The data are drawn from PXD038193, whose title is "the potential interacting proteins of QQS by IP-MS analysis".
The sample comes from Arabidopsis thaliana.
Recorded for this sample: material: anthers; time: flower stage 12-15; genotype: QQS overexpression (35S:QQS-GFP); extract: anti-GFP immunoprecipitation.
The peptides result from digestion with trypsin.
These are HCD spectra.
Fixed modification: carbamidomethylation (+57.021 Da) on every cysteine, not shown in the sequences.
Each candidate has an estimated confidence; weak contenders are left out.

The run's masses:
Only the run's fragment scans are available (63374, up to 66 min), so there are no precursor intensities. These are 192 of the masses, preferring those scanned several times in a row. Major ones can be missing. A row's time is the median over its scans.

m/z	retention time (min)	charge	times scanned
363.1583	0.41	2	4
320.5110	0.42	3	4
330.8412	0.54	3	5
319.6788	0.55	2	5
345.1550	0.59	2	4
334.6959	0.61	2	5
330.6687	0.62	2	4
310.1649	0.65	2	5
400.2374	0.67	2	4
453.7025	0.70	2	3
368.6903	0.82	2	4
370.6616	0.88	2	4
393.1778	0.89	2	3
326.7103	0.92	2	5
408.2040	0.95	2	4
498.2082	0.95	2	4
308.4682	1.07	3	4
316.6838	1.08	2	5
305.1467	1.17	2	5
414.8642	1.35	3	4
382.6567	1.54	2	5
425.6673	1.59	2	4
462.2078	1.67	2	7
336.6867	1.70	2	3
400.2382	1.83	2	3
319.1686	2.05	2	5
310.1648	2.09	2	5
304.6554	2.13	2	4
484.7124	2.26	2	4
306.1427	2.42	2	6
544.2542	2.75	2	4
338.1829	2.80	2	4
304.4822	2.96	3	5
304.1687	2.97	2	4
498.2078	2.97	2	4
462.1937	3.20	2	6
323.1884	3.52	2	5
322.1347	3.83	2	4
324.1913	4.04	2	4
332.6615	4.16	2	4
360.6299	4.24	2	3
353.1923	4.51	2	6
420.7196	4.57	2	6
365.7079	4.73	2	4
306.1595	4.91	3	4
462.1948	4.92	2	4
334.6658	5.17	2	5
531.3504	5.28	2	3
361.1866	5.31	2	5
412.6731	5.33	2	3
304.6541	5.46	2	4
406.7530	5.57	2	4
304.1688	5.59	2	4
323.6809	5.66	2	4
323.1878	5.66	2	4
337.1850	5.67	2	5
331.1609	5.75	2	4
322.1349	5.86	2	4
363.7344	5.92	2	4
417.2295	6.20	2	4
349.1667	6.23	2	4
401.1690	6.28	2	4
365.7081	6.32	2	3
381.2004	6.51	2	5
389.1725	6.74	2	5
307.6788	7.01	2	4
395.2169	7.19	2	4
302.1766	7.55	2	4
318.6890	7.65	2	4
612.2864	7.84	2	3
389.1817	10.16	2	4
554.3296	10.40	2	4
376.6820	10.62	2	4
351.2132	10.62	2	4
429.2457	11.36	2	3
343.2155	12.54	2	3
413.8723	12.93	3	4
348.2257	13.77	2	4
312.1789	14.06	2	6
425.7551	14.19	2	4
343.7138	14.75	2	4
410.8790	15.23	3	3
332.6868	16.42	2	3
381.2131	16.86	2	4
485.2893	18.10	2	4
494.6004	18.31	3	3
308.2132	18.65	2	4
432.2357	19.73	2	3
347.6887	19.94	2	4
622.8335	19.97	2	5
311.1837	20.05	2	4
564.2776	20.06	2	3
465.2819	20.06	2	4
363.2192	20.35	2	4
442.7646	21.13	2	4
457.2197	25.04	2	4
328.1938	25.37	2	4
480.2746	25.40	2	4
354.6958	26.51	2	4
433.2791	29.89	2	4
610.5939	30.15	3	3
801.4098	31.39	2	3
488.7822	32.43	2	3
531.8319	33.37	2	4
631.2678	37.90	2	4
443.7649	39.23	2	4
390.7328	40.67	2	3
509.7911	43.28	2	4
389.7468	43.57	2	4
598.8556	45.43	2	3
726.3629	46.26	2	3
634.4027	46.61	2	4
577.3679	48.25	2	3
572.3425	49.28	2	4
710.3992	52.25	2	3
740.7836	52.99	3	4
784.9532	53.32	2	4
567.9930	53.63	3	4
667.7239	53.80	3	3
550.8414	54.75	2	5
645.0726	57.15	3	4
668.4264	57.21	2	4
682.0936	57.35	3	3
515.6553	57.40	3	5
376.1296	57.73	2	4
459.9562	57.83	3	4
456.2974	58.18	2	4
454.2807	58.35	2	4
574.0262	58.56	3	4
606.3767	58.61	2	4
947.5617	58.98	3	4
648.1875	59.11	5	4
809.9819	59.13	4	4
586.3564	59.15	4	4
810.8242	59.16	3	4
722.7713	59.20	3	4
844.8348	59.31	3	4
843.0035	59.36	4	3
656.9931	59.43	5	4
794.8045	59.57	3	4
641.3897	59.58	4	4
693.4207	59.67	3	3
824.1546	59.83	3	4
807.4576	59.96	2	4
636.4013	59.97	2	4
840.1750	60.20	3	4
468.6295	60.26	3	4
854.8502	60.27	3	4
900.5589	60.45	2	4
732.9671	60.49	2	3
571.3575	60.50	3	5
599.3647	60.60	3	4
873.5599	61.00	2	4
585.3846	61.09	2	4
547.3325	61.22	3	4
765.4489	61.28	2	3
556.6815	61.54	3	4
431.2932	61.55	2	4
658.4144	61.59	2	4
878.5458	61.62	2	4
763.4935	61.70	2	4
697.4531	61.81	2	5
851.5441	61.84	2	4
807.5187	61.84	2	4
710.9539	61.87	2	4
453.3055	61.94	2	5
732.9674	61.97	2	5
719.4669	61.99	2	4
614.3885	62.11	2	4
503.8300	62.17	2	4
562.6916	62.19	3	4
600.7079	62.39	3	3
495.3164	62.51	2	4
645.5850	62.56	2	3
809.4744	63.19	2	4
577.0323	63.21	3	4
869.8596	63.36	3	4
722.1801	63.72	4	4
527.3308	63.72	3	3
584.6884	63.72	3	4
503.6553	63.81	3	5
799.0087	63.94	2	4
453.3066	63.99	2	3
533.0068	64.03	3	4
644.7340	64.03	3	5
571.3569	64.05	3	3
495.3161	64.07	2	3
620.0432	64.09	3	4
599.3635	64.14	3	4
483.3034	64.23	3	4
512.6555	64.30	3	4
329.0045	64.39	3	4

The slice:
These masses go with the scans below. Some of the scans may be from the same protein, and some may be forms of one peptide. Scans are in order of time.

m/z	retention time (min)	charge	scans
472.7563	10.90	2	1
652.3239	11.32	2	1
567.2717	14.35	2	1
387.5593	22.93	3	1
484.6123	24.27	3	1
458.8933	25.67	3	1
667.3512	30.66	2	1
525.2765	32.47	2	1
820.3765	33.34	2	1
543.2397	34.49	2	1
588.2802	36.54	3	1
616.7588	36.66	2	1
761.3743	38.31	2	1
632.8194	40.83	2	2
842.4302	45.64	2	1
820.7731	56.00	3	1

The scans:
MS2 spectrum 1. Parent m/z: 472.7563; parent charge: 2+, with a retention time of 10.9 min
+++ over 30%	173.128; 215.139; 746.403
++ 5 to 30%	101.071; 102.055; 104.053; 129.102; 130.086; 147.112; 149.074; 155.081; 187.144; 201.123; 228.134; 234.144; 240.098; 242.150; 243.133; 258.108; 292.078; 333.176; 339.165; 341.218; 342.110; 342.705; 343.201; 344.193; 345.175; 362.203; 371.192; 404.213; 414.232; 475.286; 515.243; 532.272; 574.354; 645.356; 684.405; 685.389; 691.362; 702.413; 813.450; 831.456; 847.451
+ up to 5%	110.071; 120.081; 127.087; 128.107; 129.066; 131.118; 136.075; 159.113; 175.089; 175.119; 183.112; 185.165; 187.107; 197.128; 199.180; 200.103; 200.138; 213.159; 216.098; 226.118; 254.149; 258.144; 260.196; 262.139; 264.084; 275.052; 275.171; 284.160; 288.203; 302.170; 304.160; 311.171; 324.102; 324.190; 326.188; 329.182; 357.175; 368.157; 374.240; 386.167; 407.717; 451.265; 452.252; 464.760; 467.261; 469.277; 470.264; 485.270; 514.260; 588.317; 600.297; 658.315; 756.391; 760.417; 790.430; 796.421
Matched peaks: 147.11 y1, 260.20 y2, 475.29 y4, 691.36 y6, 790.43 y7, 847.45 y8, 155.08 b2, 254.15 b3, 129.10 y1-H2O, 130.09 y1-NH3, 127.09 a2, 102.06 Imm-E
Top hit: PGVSENTLK, favoured, 80%
Source protein: Ribonuclease J (RNJ, Q84W56), if the peptide is right

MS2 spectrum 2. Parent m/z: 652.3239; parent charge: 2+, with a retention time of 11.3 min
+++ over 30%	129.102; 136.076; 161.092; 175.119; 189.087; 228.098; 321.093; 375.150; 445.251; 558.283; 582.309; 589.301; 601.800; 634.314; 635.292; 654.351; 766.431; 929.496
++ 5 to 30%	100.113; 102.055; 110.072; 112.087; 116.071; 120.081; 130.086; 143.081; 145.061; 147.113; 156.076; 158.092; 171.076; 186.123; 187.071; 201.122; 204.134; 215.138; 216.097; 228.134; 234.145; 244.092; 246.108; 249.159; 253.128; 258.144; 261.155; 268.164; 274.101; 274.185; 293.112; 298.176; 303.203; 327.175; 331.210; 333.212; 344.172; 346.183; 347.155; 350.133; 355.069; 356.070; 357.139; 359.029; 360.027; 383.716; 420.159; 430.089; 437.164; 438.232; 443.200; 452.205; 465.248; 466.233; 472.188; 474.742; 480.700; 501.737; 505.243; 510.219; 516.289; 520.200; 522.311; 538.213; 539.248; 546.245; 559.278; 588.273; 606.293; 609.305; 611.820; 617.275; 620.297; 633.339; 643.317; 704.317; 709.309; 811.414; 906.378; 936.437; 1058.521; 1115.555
Matched peaks: 175.12 y1, 274.19 y2, 331.21 y3, 445.25 y4, 582.31 y5, 327.18 y6^2, 766.43 y7, 383.72 y7^2, 929.50 y8, 465.25 y8^2, 1115.56 y10, 558.28 y10^2, 601.80 y11^2, 189.09 b2, 246.11 b3, 375.15 b4, 538.21 b5, 158.09 y1-NH3, 171.08 b2-H2O, 228.10 b3-H2O, 357.14 b4-H2O, 520.20 b5-H2O, 704.32 b7-H2O, 161.09 a2, 347.16 a4, 510.22 a5, 643.32 precursor-H2O^2, 145.06 int SG, 187.07 int GE, 274.10 int SGE, 293.11 int EY, 350.13 int GEY, 437.16 int SGEY, 102.06 Imm-E, 110.07 Imm-H, 112.09 Imm-R-NH3, 136.08 Imm-Y
Top hit: TSGEYLAHNGVR, secure, 99%
Source protein: Probable 2,3-bisphosphoglycerate-independent phosphoglycerate mutase 2 (PGM2, Q9M9K1)

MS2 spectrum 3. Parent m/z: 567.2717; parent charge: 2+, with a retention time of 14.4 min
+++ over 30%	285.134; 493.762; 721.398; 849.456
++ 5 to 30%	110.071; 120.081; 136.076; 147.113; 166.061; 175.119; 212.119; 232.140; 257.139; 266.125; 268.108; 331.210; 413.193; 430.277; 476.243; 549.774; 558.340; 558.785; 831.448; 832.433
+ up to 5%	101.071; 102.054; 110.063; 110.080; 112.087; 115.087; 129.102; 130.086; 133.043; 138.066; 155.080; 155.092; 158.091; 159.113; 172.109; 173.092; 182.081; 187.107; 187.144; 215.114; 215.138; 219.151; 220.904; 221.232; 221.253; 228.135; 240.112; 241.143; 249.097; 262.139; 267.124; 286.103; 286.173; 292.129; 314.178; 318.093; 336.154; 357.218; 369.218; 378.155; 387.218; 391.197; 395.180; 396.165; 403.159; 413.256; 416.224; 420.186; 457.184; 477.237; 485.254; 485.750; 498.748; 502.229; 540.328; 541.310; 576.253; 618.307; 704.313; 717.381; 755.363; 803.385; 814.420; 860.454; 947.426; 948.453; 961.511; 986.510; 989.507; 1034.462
Matched peaks: 147.11 y1, 262.14 y2, 618.31 y6, 717.38 y7, 947.43 y9, 1034.46 y10, 187.11 b2, 129.10 y1-H2O, 130.09 y1-NH3, 159.11 a2
Top hit: VSDDVGLDADK, favoured, 70%
Source protein: S-adenosylmethionine synthase 1 (SAM1, P23686), if the peptide is right

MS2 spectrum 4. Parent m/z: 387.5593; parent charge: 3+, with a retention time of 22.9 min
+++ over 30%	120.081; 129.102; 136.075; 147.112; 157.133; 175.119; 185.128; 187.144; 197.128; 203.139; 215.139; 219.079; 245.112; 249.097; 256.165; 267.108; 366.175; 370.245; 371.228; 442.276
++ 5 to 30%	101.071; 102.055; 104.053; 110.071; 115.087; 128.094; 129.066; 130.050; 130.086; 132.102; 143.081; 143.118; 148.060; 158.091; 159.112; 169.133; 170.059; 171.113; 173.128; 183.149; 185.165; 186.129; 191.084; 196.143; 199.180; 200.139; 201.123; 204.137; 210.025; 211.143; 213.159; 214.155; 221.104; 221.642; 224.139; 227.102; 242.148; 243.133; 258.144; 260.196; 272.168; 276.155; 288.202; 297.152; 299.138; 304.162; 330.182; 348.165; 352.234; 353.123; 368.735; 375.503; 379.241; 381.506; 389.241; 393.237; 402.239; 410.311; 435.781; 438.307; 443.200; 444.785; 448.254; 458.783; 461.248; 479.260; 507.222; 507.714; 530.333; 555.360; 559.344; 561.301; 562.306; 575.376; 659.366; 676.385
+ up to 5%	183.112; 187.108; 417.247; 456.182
Matched peaks: 148.06 y1, 245.11 y2, 267.11 b2, 366.18 b3, 479.26 b4, 402.24 b7^2, 458.78 b8^2, 130.05 y1-H2O, 227.10 y2-H2O, 249.10 b2-H2O, 348.17 b3-H2O, 461.25 b4-H2O, 393.24 b7-H2O^2, 102.06 a1, 110.07 Imm-H
Top hit: EHVIKPVIPE, secure, 99%
Source protein: S-adenosylmethionine synthase 1 (SAM1, P23686) (or a close relative)

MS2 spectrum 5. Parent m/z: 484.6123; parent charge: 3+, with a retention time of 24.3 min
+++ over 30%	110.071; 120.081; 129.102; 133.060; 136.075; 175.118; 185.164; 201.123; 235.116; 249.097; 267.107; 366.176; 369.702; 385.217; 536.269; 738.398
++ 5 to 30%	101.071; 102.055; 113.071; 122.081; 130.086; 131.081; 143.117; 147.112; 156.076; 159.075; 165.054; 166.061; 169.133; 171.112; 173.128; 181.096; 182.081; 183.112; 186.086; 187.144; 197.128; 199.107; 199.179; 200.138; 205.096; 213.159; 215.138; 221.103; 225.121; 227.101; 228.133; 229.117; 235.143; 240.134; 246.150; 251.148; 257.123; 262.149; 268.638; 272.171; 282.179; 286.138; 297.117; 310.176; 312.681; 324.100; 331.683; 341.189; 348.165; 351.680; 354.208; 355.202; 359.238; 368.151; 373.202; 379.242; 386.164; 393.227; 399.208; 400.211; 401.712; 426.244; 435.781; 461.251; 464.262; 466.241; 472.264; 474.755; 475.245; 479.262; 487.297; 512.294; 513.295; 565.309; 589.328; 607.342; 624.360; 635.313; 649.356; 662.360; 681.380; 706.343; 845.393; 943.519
Compared with scan 4, this peptide measures about 291.16 Da heavier. The peaks in common include that scan's b2, b3 and b4. Moved by the same mass: scan 4's y2 to 536.27 (y4 here).
Matched peaks: 182.08 y1, 310.18 y2, 536.27 y4, 268.64 y4^2, 649.36 y5, 267.11 b2, 366.18 b3, 479.26 b4, 240.13 b4^2, 249.10 b2-H2O, 348.17 b3-H2O, 461.25 b4-H2O, 102.06 a1, 110.07 Imm-H, 136.08 Imm-Y
Top hit: EHVIKPVIPEKY, secure, 99%
Source protein: S-adenosylmethionine synthase 1 (SAM1, P23686) (or a close relative)

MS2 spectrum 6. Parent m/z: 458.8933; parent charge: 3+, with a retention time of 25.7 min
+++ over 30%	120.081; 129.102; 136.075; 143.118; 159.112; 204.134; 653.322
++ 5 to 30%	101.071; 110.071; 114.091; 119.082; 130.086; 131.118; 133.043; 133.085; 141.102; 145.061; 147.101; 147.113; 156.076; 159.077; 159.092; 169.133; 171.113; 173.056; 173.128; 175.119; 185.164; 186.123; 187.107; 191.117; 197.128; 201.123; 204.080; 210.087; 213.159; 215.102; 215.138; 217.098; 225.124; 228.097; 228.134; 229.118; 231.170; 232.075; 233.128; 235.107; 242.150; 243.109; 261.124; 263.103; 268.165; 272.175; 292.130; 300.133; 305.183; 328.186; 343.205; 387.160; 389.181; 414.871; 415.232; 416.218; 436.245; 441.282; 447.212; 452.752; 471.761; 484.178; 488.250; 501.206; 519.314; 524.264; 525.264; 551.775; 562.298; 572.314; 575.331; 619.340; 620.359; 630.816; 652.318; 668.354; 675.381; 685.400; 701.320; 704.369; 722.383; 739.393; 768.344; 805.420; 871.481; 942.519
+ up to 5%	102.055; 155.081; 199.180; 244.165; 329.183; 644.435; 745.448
Matched peaks: 147.11 y1, 204.13 y2, 416.22 y4, 572.31 y5, 685.40 y6, 343.21 y6^2, 871.48 y7, 436.25 y7^2, 942.52 y8, 471.76 y8^2, 551.78 y9^2, 630.82 y11^2, 129.10 y1-H2O, 130.09 y1-NH3, 186.12 y2-H2O, 187.11 y2-NH3, 133.04 Imm-C(cam), 159.09 Imm-W
Top hit: NGTCAWLRPDGK, probable, 90%
Source protein: S-adenosylmethionine synthase 1 (SAM1, P23686)

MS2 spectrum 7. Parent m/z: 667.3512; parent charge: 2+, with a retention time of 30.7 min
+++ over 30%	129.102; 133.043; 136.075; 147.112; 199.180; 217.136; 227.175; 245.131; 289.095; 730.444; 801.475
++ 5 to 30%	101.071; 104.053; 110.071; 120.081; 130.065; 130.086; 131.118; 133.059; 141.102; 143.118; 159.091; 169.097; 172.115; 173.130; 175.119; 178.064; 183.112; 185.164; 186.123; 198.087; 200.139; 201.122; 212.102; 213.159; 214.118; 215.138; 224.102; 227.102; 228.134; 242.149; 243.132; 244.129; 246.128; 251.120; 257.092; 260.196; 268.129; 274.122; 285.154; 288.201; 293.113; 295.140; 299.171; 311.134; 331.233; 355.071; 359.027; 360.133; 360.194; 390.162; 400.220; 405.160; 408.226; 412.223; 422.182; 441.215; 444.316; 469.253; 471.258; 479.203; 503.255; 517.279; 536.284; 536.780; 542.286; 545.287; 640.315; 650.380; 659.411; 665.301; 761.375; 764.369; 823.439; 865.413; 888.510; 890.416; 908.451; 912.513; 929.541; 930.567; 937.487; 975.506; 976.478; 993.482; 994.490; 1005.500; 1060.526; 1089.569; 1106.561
Matched peaks: 147.11 y1, 260.20 y2, 331.23 y3, 444.32 y4, 659.41 y6, 730.44 y7, 801.48 y8, 929.54 y9, 1089.57 y10, 545.29 y10^2, 245.13 b2, 405.16 b3, 129.10 y1-H2O, 130.09 y1-NH3, 912.51 y9-NH3, 536.28 y10-H2O^2, 536.78 y10-NH3^2, 217.14 a2, 360.13 int CQA, 400.22 int ASQL, 101.07 Imm-Q, 104.05 Imm-M, 133.04 Imm-C(cam)
Top hit: MLCQAASQLAIK, secure, 99%
Source protein: phosphoribosylaminoimidazole carboxylase (At2g37690, O80937)

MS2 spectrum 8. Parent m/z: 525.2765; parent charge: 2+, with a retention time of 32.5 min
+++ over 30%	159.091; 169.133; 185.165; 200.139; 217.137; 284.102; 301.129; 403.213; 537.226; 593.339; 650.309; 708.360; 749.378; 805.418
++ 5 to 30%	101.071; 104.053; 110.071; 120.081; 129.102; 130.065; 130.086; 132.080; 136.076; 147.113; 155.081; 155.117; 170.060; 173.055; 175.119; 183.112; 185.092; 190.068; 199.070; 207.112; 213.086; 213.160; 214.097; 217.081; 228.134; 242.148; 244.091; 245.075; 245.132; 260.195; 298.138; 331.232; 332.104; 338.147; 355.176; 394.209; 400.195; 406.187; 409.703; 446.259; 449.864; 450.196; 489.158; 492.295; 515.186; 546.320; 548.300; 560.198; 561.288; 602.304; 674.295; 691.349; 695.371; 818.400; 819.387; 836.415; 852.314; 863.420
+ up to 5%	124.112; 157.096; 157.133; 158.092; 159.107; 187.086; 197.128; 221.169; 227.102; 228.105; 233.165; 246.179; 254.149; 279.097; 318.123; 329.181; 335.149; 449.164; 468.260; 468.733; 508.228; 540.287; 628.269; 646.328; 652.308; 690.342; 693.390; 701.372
Matched peaks: 175.12 y1, 492.30 y4, 593.34 y5, 708.36 y6, 805.42 y7, 403.21 y7^2, 468.73 y8^2, 245.13 b2, 158.09 y1-NH3, 394.21 y7-H2O^2, 217.14 a2, 104.05 Imm-M, 120.08 Imm-F
Top hit: IMPDTGFIR, secure, 99%
Source protein: Ribonuclease J (RNJ, Q84W56)
Probable second peptide in the scan: WNVIMACR (2+), giving 301.13 b2, 335.15 y2, 400.20 b3, 406.19 y3, 537.23 y4, 650.31 y5, 749.38 y6, 863.42 y7

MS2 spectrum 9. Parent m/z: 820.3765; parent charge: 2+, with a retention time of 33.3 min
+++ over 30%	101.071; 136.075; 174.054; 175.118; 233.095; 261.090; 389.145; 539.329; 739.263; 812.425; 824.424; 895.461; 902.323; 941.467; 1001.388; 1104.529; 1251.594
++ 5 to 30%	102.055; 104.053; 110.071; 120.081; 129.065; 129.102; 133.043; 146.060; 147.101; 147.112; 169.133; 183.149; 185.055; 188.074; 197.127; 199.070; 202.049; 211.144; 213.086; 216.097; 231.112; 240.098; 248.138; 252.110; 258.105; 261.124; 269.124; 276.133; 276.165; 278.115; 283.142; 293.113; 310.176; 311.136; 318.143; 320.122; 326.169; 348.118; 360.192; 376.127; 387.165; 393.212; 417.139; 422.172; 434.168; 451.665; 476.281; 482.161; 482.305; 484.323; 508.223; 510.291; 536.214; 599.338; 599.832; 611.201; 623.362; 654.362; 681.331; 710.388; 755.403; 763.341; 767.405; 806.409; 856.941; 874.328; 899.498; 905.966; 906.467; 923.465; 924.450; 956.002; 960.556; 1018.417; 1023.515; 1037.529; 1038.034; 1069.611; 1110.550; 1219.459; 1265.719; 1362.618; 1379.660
Matched peaks: 175.12 y1, 482.31 y4, 539.33 y5, 654.36 y6, 755.40 y7, 812.43 y8, 941.47 y9, 1104.53 y10, 1251.59 y11, 1379.66 y12, 261.09 b2, 389.15 b3, 536.21 b4, 1362.62 y12-NH3, 681.33 y12-H2O^2, 233.10 a2, 508.22 a4, 101.07 Imm-Q, 102.06 Imm-E, 104.05 Imm-M, 120.08 Imm-F, 136.08 Imm-Y
Top hit: MEQFYEGTDGPPLR, secure, 99%
Source protein: Ribonuclease J (RNJ, Q84W56)

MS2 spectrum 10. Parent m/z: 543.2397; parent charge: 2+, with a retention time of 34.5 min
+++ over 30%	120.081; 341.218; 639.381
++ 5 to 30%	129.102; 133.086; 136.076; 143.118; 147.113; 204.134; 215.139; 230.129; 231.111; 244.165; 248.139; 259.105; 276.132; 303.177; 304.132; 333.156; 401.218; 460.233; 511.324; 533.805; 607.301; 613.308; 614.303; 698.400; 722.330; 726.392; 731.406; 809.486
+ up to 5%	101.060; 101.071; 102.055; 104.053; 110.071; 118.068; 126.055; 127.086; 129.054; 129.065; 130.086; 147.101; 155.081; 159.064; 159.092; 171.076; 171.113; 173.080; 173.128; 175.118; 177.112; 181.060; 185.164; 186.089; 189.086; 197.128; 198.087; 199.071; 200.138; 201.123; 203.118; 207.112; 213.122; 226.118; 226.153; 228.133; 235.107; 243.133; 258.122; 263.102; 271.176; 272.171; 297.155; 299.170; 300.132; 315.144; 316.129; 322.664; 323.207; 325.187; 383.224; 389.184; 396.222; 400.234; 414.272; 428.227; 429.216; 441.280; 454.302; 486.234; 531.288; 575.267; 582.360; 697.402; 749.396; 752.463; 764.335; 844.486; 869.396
Matched peaks: 304.13 y3, 460.23 y4, 607.30 y5, 722.33 y6, 869.40 y7, 199.07 b2-H2O, 764.34 b6-H2O, 102.06 a1, 189.09 a2, 104.05 Imm-M, 120.08 Imm-F
Top hit: ESFDFRPGM, probable, 90%
Source protein: S-adenosylmethionine synthase 1 (SAM1, P23686) (or a close relative)

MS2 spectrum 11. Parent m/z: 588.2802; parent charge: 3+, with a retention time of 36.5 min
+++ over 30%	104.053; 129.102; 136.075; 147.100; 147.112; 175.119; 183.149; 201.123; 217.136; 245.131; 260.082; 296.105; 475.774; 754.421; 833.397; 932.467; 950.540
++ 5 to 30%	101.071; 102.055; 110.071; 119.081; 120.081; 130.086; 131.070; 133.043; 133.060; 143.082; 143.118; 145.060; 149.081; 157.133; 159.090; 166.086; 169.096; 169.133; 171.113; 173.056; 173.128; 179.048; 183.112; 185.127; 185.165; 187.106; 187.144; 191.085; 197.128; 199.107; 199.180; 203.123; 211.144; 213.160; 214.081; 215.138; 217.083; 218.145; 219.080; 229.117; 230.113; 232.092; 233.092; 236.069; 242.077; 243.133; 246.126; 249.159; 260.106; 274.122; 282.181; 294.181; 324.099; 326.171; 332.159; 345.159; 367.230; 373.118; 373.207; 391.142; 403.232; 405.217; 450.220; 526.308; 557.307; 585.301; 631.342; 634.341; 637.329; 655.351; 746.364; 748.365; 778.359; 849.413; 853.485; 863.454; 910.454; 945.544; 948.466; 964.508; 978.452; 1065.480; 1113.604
Matched peaks: 175.12 y1, 526.31 y4, 655.35 y5, 754.42 y6, 853.49 y7, 950.54 y8, 475.77 y8^2, 1113.60 y9, 557.31 y9^2, 173.06 b2, 242.08 b3-H2O, 373.12 b4-H2O, 145.06 a2, 232.09 a3, 102.06 Imm-E, 104.05 Imm-M, 110.07 Imm-H, 133.04 Imm-C(cam), 136.08 Imm-Y
Top hit: DGSMVCYPVVETIHR, secure, 99%
Source protein: phosphoribosylaminoimidazole carboxylase (At2g37690, O80937)

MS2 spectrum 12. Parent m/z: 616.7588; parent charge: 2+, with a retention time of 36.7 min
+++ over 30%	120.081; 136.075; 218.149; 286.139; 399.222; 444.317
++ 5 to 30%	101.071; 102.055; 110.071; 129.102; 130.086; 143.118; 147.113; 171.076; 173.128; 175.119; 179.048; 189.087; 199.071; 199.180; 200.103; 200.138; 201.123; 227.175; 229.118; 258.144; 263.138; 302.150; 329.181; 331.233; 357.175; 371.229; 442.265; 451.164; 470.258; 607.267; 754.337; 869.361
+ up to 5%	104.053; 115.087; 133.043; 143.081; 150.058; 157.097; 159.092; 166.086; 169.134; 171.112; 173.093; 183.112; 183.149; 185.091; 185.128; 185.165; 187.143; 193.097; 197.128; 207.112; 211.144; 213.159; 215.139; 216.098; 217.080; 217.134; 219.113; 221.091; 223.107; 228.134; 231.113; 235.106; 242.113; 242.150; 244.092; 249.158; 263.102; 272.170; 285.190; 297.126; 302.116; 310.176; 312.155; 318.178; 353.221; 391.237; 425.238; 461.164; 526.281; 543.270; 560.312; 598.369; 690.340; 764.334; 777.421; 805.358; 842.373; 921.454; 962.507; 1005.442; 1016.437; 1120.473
Compared with scan 10, the neutral mass is about 147.04 Da heavier. Moved by the same mass: that scan's y3 to 451.16 (y4 here), y4 to 607.27 (y5 here), y5 to 754.34 (y6 here), y6 to 869.36 (y7 here), y7 to 1016.44 (y8 here).
Matched peaks: 150.06 y1, 451.16 y4, 607.27 y5, 754.34 y6, 869.36 y7, 1016.44 y8, 217.08 b2, 543.27 y5-CH4SO, 690.34 y6-CH4SO, 805.36 y7-CH4SO, 199.07 b2-H2O, 461.16 b4-H2O, 764.33 b6-H2O, 102.06 a1, 189.09 a2, 104.05 Imm-M, 120.08 Imm-F
Top hit: ESFDFRPGM(ox)M, favoured, 80%
Source protein: S-adenosylmethionine synthase 1 (SAM1, P23686), if the peptide is right

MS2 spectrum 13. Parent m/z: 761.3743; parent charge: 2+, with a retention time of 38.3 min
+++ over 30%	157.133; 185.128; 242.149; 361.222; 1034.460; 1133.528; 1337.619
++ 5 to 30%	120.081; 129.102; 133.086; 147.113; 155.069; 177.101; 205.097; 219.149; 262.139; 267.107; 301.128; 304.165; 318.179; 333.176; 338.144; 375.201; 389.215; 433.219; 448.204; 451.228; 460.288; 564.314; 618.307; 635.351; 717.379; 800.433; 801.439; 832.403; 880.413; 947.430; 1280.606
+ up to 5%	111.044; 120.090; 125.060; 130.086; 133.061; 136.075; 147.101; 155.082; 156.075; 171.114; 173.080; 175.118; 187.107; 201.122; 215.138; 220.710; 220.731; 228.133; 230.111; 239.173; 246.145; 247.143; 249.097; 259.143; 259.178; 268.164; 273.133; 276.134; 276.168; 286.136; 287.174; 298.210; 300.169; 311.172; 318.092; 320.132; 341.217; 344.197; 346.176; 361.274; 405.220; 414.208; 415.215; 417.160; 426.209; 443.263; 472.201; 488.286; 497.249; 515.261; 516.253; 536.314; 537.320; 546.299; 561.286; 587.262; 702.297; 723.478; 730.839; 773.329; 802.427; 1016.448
Matched peaks: 147.11 y1, 262.14 y2, 333.18 y3, 448.20 y4, 561.29 y5, 618.31 y6, 717.38 y7, 832.40 y8, 947.43 y9, 1034.46 y10, 1133.53 y11, 1280.61 y12, 1337.62 y13, 185.13 b2, 242.15 b3, 389.22 b4, 488.29 b5, 129.10 y1-H2O, 130.09 y1-NH3, 1016.45 y10-H2O, 157.13 a2, 361.22 a4, 460.29 a5, 171.11 int IG, 177.10 int GF-CO, 187.11 int VS, 205.10 int GF, 219.15 int FV-CO, 247.14 int FV, 304.17 int GFV, 318.09 int SDD, 318.18 int IGF, 417.16 int VSDD, 120.08 Imm-F
Top hit: AIGFVSDDVGLDADK, secure, 99%
Source protein: S-adenosylmethionine synthase 1 (SAM1, P23686)

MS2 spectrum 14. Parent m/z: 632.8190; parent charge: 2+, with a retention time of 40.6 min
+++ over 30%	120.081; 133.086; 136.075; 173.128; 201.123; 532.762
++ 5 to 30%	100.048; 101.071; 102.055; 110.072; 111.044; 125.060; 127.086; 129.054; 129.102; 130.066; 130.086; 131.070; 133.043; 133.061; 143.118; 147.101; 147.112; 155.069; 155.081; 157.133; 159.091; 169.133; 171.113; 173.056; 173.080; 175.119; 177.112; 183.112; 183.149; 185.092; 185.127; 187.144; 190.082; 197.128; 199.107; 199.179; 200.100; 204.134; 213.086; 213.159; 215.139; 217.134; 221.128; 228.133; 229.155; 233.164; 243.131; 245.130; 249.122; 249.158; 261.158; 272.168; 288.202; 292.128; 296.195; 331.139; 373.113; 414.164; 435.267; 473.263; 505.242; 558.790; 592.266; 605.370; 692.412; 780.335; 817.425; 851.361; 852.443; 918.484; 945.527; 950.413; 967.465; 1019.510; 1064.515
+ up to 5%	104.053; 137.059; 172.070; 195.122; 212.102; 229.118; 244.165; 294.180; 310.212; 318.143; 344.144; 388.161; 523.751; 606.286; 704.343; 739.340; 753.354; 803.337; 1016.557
Matched peaks: 175.12 y1, 288.20 y2, 435.27 y3, 605.37 y5, 692.41 y6, 852.44 y7, 967.47 y8, 1064.52 y9, 532.76 y9^2, 201.12 b2, 523.75 y9-H2O^2, 183.11 b2-H2O, 173.13 a2, 120.08 Imm-F, 133.04 Imm-C(cam)
Top hit: SIPDCSGLFLR, secure, 99%
Source protein: Ribonuclease J (RNJ, Q84W56)

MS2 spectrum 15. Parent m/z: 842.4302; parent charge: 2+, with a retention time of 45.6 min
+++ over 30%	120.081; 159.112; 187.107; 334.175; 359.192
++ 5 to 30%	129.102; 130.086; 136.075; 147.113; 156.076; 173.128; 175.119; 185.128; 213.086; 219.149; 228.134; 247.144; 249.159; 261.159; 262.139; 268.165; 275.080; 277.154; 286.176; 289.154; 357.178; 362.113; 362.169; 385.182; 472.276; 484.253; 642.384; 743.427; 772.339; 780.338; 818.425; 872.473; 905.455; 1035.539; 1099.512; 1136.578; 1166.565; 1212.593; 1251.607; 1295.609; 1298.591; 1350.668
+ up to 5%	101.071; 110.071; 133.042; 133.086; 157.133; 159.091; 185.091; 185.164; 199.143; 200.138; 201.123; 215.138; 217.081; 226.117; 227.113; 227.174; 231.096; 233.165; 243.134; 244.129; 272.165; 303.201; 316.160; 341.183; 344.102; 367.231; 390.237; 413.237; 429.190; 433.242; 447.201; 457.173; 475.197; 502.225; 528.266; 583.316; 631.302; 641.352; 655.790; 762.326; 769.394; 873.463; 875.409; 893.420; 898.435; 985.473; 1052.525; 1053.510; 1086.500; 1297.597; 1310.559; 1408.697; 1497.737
Matched peaks: 147.11 y1, 262.14 y2, 359.19 y3, 472.28 y4, 642.38 y6, 743.43 y7, 872.47 y8, 1035.54 y9, 1136.58 y10, 1251.61 y11, 1350.67 y12, 1497.74 y13, 187.11 b2, 334.18 b3, 433.24 b4, 1212.59 b11, 129.10 y1-H2O, 130.09 y1-NH3, 244.13 y2-H2O, 341.18 y3-H2O, 316.16 b3-H2O, 631.30 b6-H2O, 159.11 a2, 185.09 int PD-CO, 213.09 int PD, 217.08 int DT, 219.15 int VF-CO, 227.17 int LI, 231.10 int ET, 247.14 int VF, 362.17 int FVD, 120.08 Imm-F, 136.08 Imm-Y
Top hit: SVFVDTYETGLIPDK, secure, 99%
Source protein: S-adenosylmethionine synthase 1 (SAM1, P23686)

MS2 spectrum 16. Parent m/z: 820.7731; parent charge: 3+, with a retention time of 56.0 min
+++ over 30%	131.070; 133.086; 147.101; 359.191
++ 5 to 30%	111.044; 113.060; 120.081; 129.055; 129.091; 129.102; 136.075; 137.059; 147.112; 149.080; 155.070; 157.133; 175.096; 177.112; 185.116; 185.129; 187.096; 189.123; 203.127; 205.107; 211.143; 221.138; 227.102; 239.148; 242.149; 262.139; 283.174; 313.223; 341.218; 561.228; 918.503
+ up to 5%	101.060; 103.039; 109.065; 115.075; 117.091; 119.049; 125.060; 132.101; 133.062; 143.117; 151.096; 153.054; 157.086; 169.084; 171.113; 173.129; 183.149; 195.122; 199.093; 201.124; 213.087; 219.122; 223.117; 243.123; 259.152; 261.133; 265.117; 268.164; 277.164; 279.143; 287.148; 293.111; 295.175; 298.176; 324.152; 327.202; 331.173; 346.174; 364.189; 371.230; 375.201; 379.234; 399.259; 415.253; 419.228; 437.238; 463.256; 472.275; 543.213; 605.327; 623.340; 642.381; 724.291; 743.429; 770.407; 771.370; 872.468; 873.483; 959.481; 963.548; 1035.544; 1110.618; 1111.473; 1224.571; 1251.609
Against scan 15, the neutral mass is about 776.45 Da heavier. Shared peaks include that scan's y2, y3, y4, y6, y7, y8, y9 and y11. Moved by the same mass: that scan's b2 to 963.55 (b10 here), b3 to 1110.62 (b11 here).
Matched peaks: 147.11 y1, 262.14 y2, 359.19 y3, 472.28 y4, 642.38 y6, 743.43 y7, 872.47 y8, 1035.54 y9, 1251.61 y11, 185.13 b2, 242.15 b3, 341.22 b4, 963.55 b10, 1110.62 b11, 129.10 y1-H2O, 157.13 a2, 313.22 a4, 120.08 Imm-F, 136.08 Imm-Y
Top hit: AIGVPEPLSVFVDTYETGLIPDK, secure, 99%
Source protein: S-adenosylmethionine synthase 1 (SAM1, P23686)

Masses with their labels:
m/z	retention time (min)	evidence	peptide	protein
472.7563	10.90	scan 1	PGVSENTLK (uncertain)	RNJ, if the peptide is right
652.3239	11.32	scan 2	TSGEYLAHNGVR	PGM2
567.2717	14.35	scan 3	VSDDVGLDADK (uncertain)	SAM1, if the peptide is right
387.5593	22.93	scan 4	EHVIKPVIPE	SAM1 (or a close relative)
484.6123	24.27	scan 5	EHVIKPVIPEKY	SAM1 (or a close relative)
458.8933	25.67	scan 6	NGTCAWLRPDGK	SAM1
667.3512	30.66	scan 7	MLCQAASQLAIK	phosphoribosylaminoimidazole carboxylase (O80937)
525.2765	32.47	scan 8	IMPDTGFIR	RNJ
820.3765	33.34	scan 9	MEQFYEGTDGPPLR	RNJ
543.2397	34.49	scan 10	ESFDFRPGM	SAM1 (or a close relative)
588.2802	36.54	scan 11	DGSMVCYPVVETIHR	phosphoribosylaminoimidazole carboxylase (O80937)
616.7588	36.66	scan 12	ESFDFRPGM(ox)M (uncertain)	SAM1, if the peptide is right
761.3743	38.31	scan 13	AIGFVSDDVGLDADK	SAM1
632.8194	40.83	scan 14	SIPDCSGLFLR	RNJ
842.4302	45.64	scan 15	SVFVDTYETGLIPDK	SAM1
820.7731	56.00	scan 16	AIGVPEPLSVFVDTYETGLIPDK	SAM1

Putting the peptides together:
- Scans 4, 5, 6, 10, 13, 15 and 16: 7 peptides of S-adenosylmethionine synthase 1 (SAM1, P23686). These scans cover residues 75-89, 158-169, 212-223, 309-331 and 339-347 of its 393 residues. 3 of the peptides could also come from a close relative. Scans 3 and 12 may belong here too.
- Scans 7 and 11: 2 peptides of phosphoribosylaminoimidazole carboxylase (At2g37690, O80937). These scans cover residues 104-115 and 285-299 of its 645 residues.
- Scans 8, 9 and 14: 3 peptides of Ribonuclease J (RNJ, Q84W56). These scans cover residues 98-111, 154-162 and 246-256 of its 911 residues. Scan 1 may belong here too.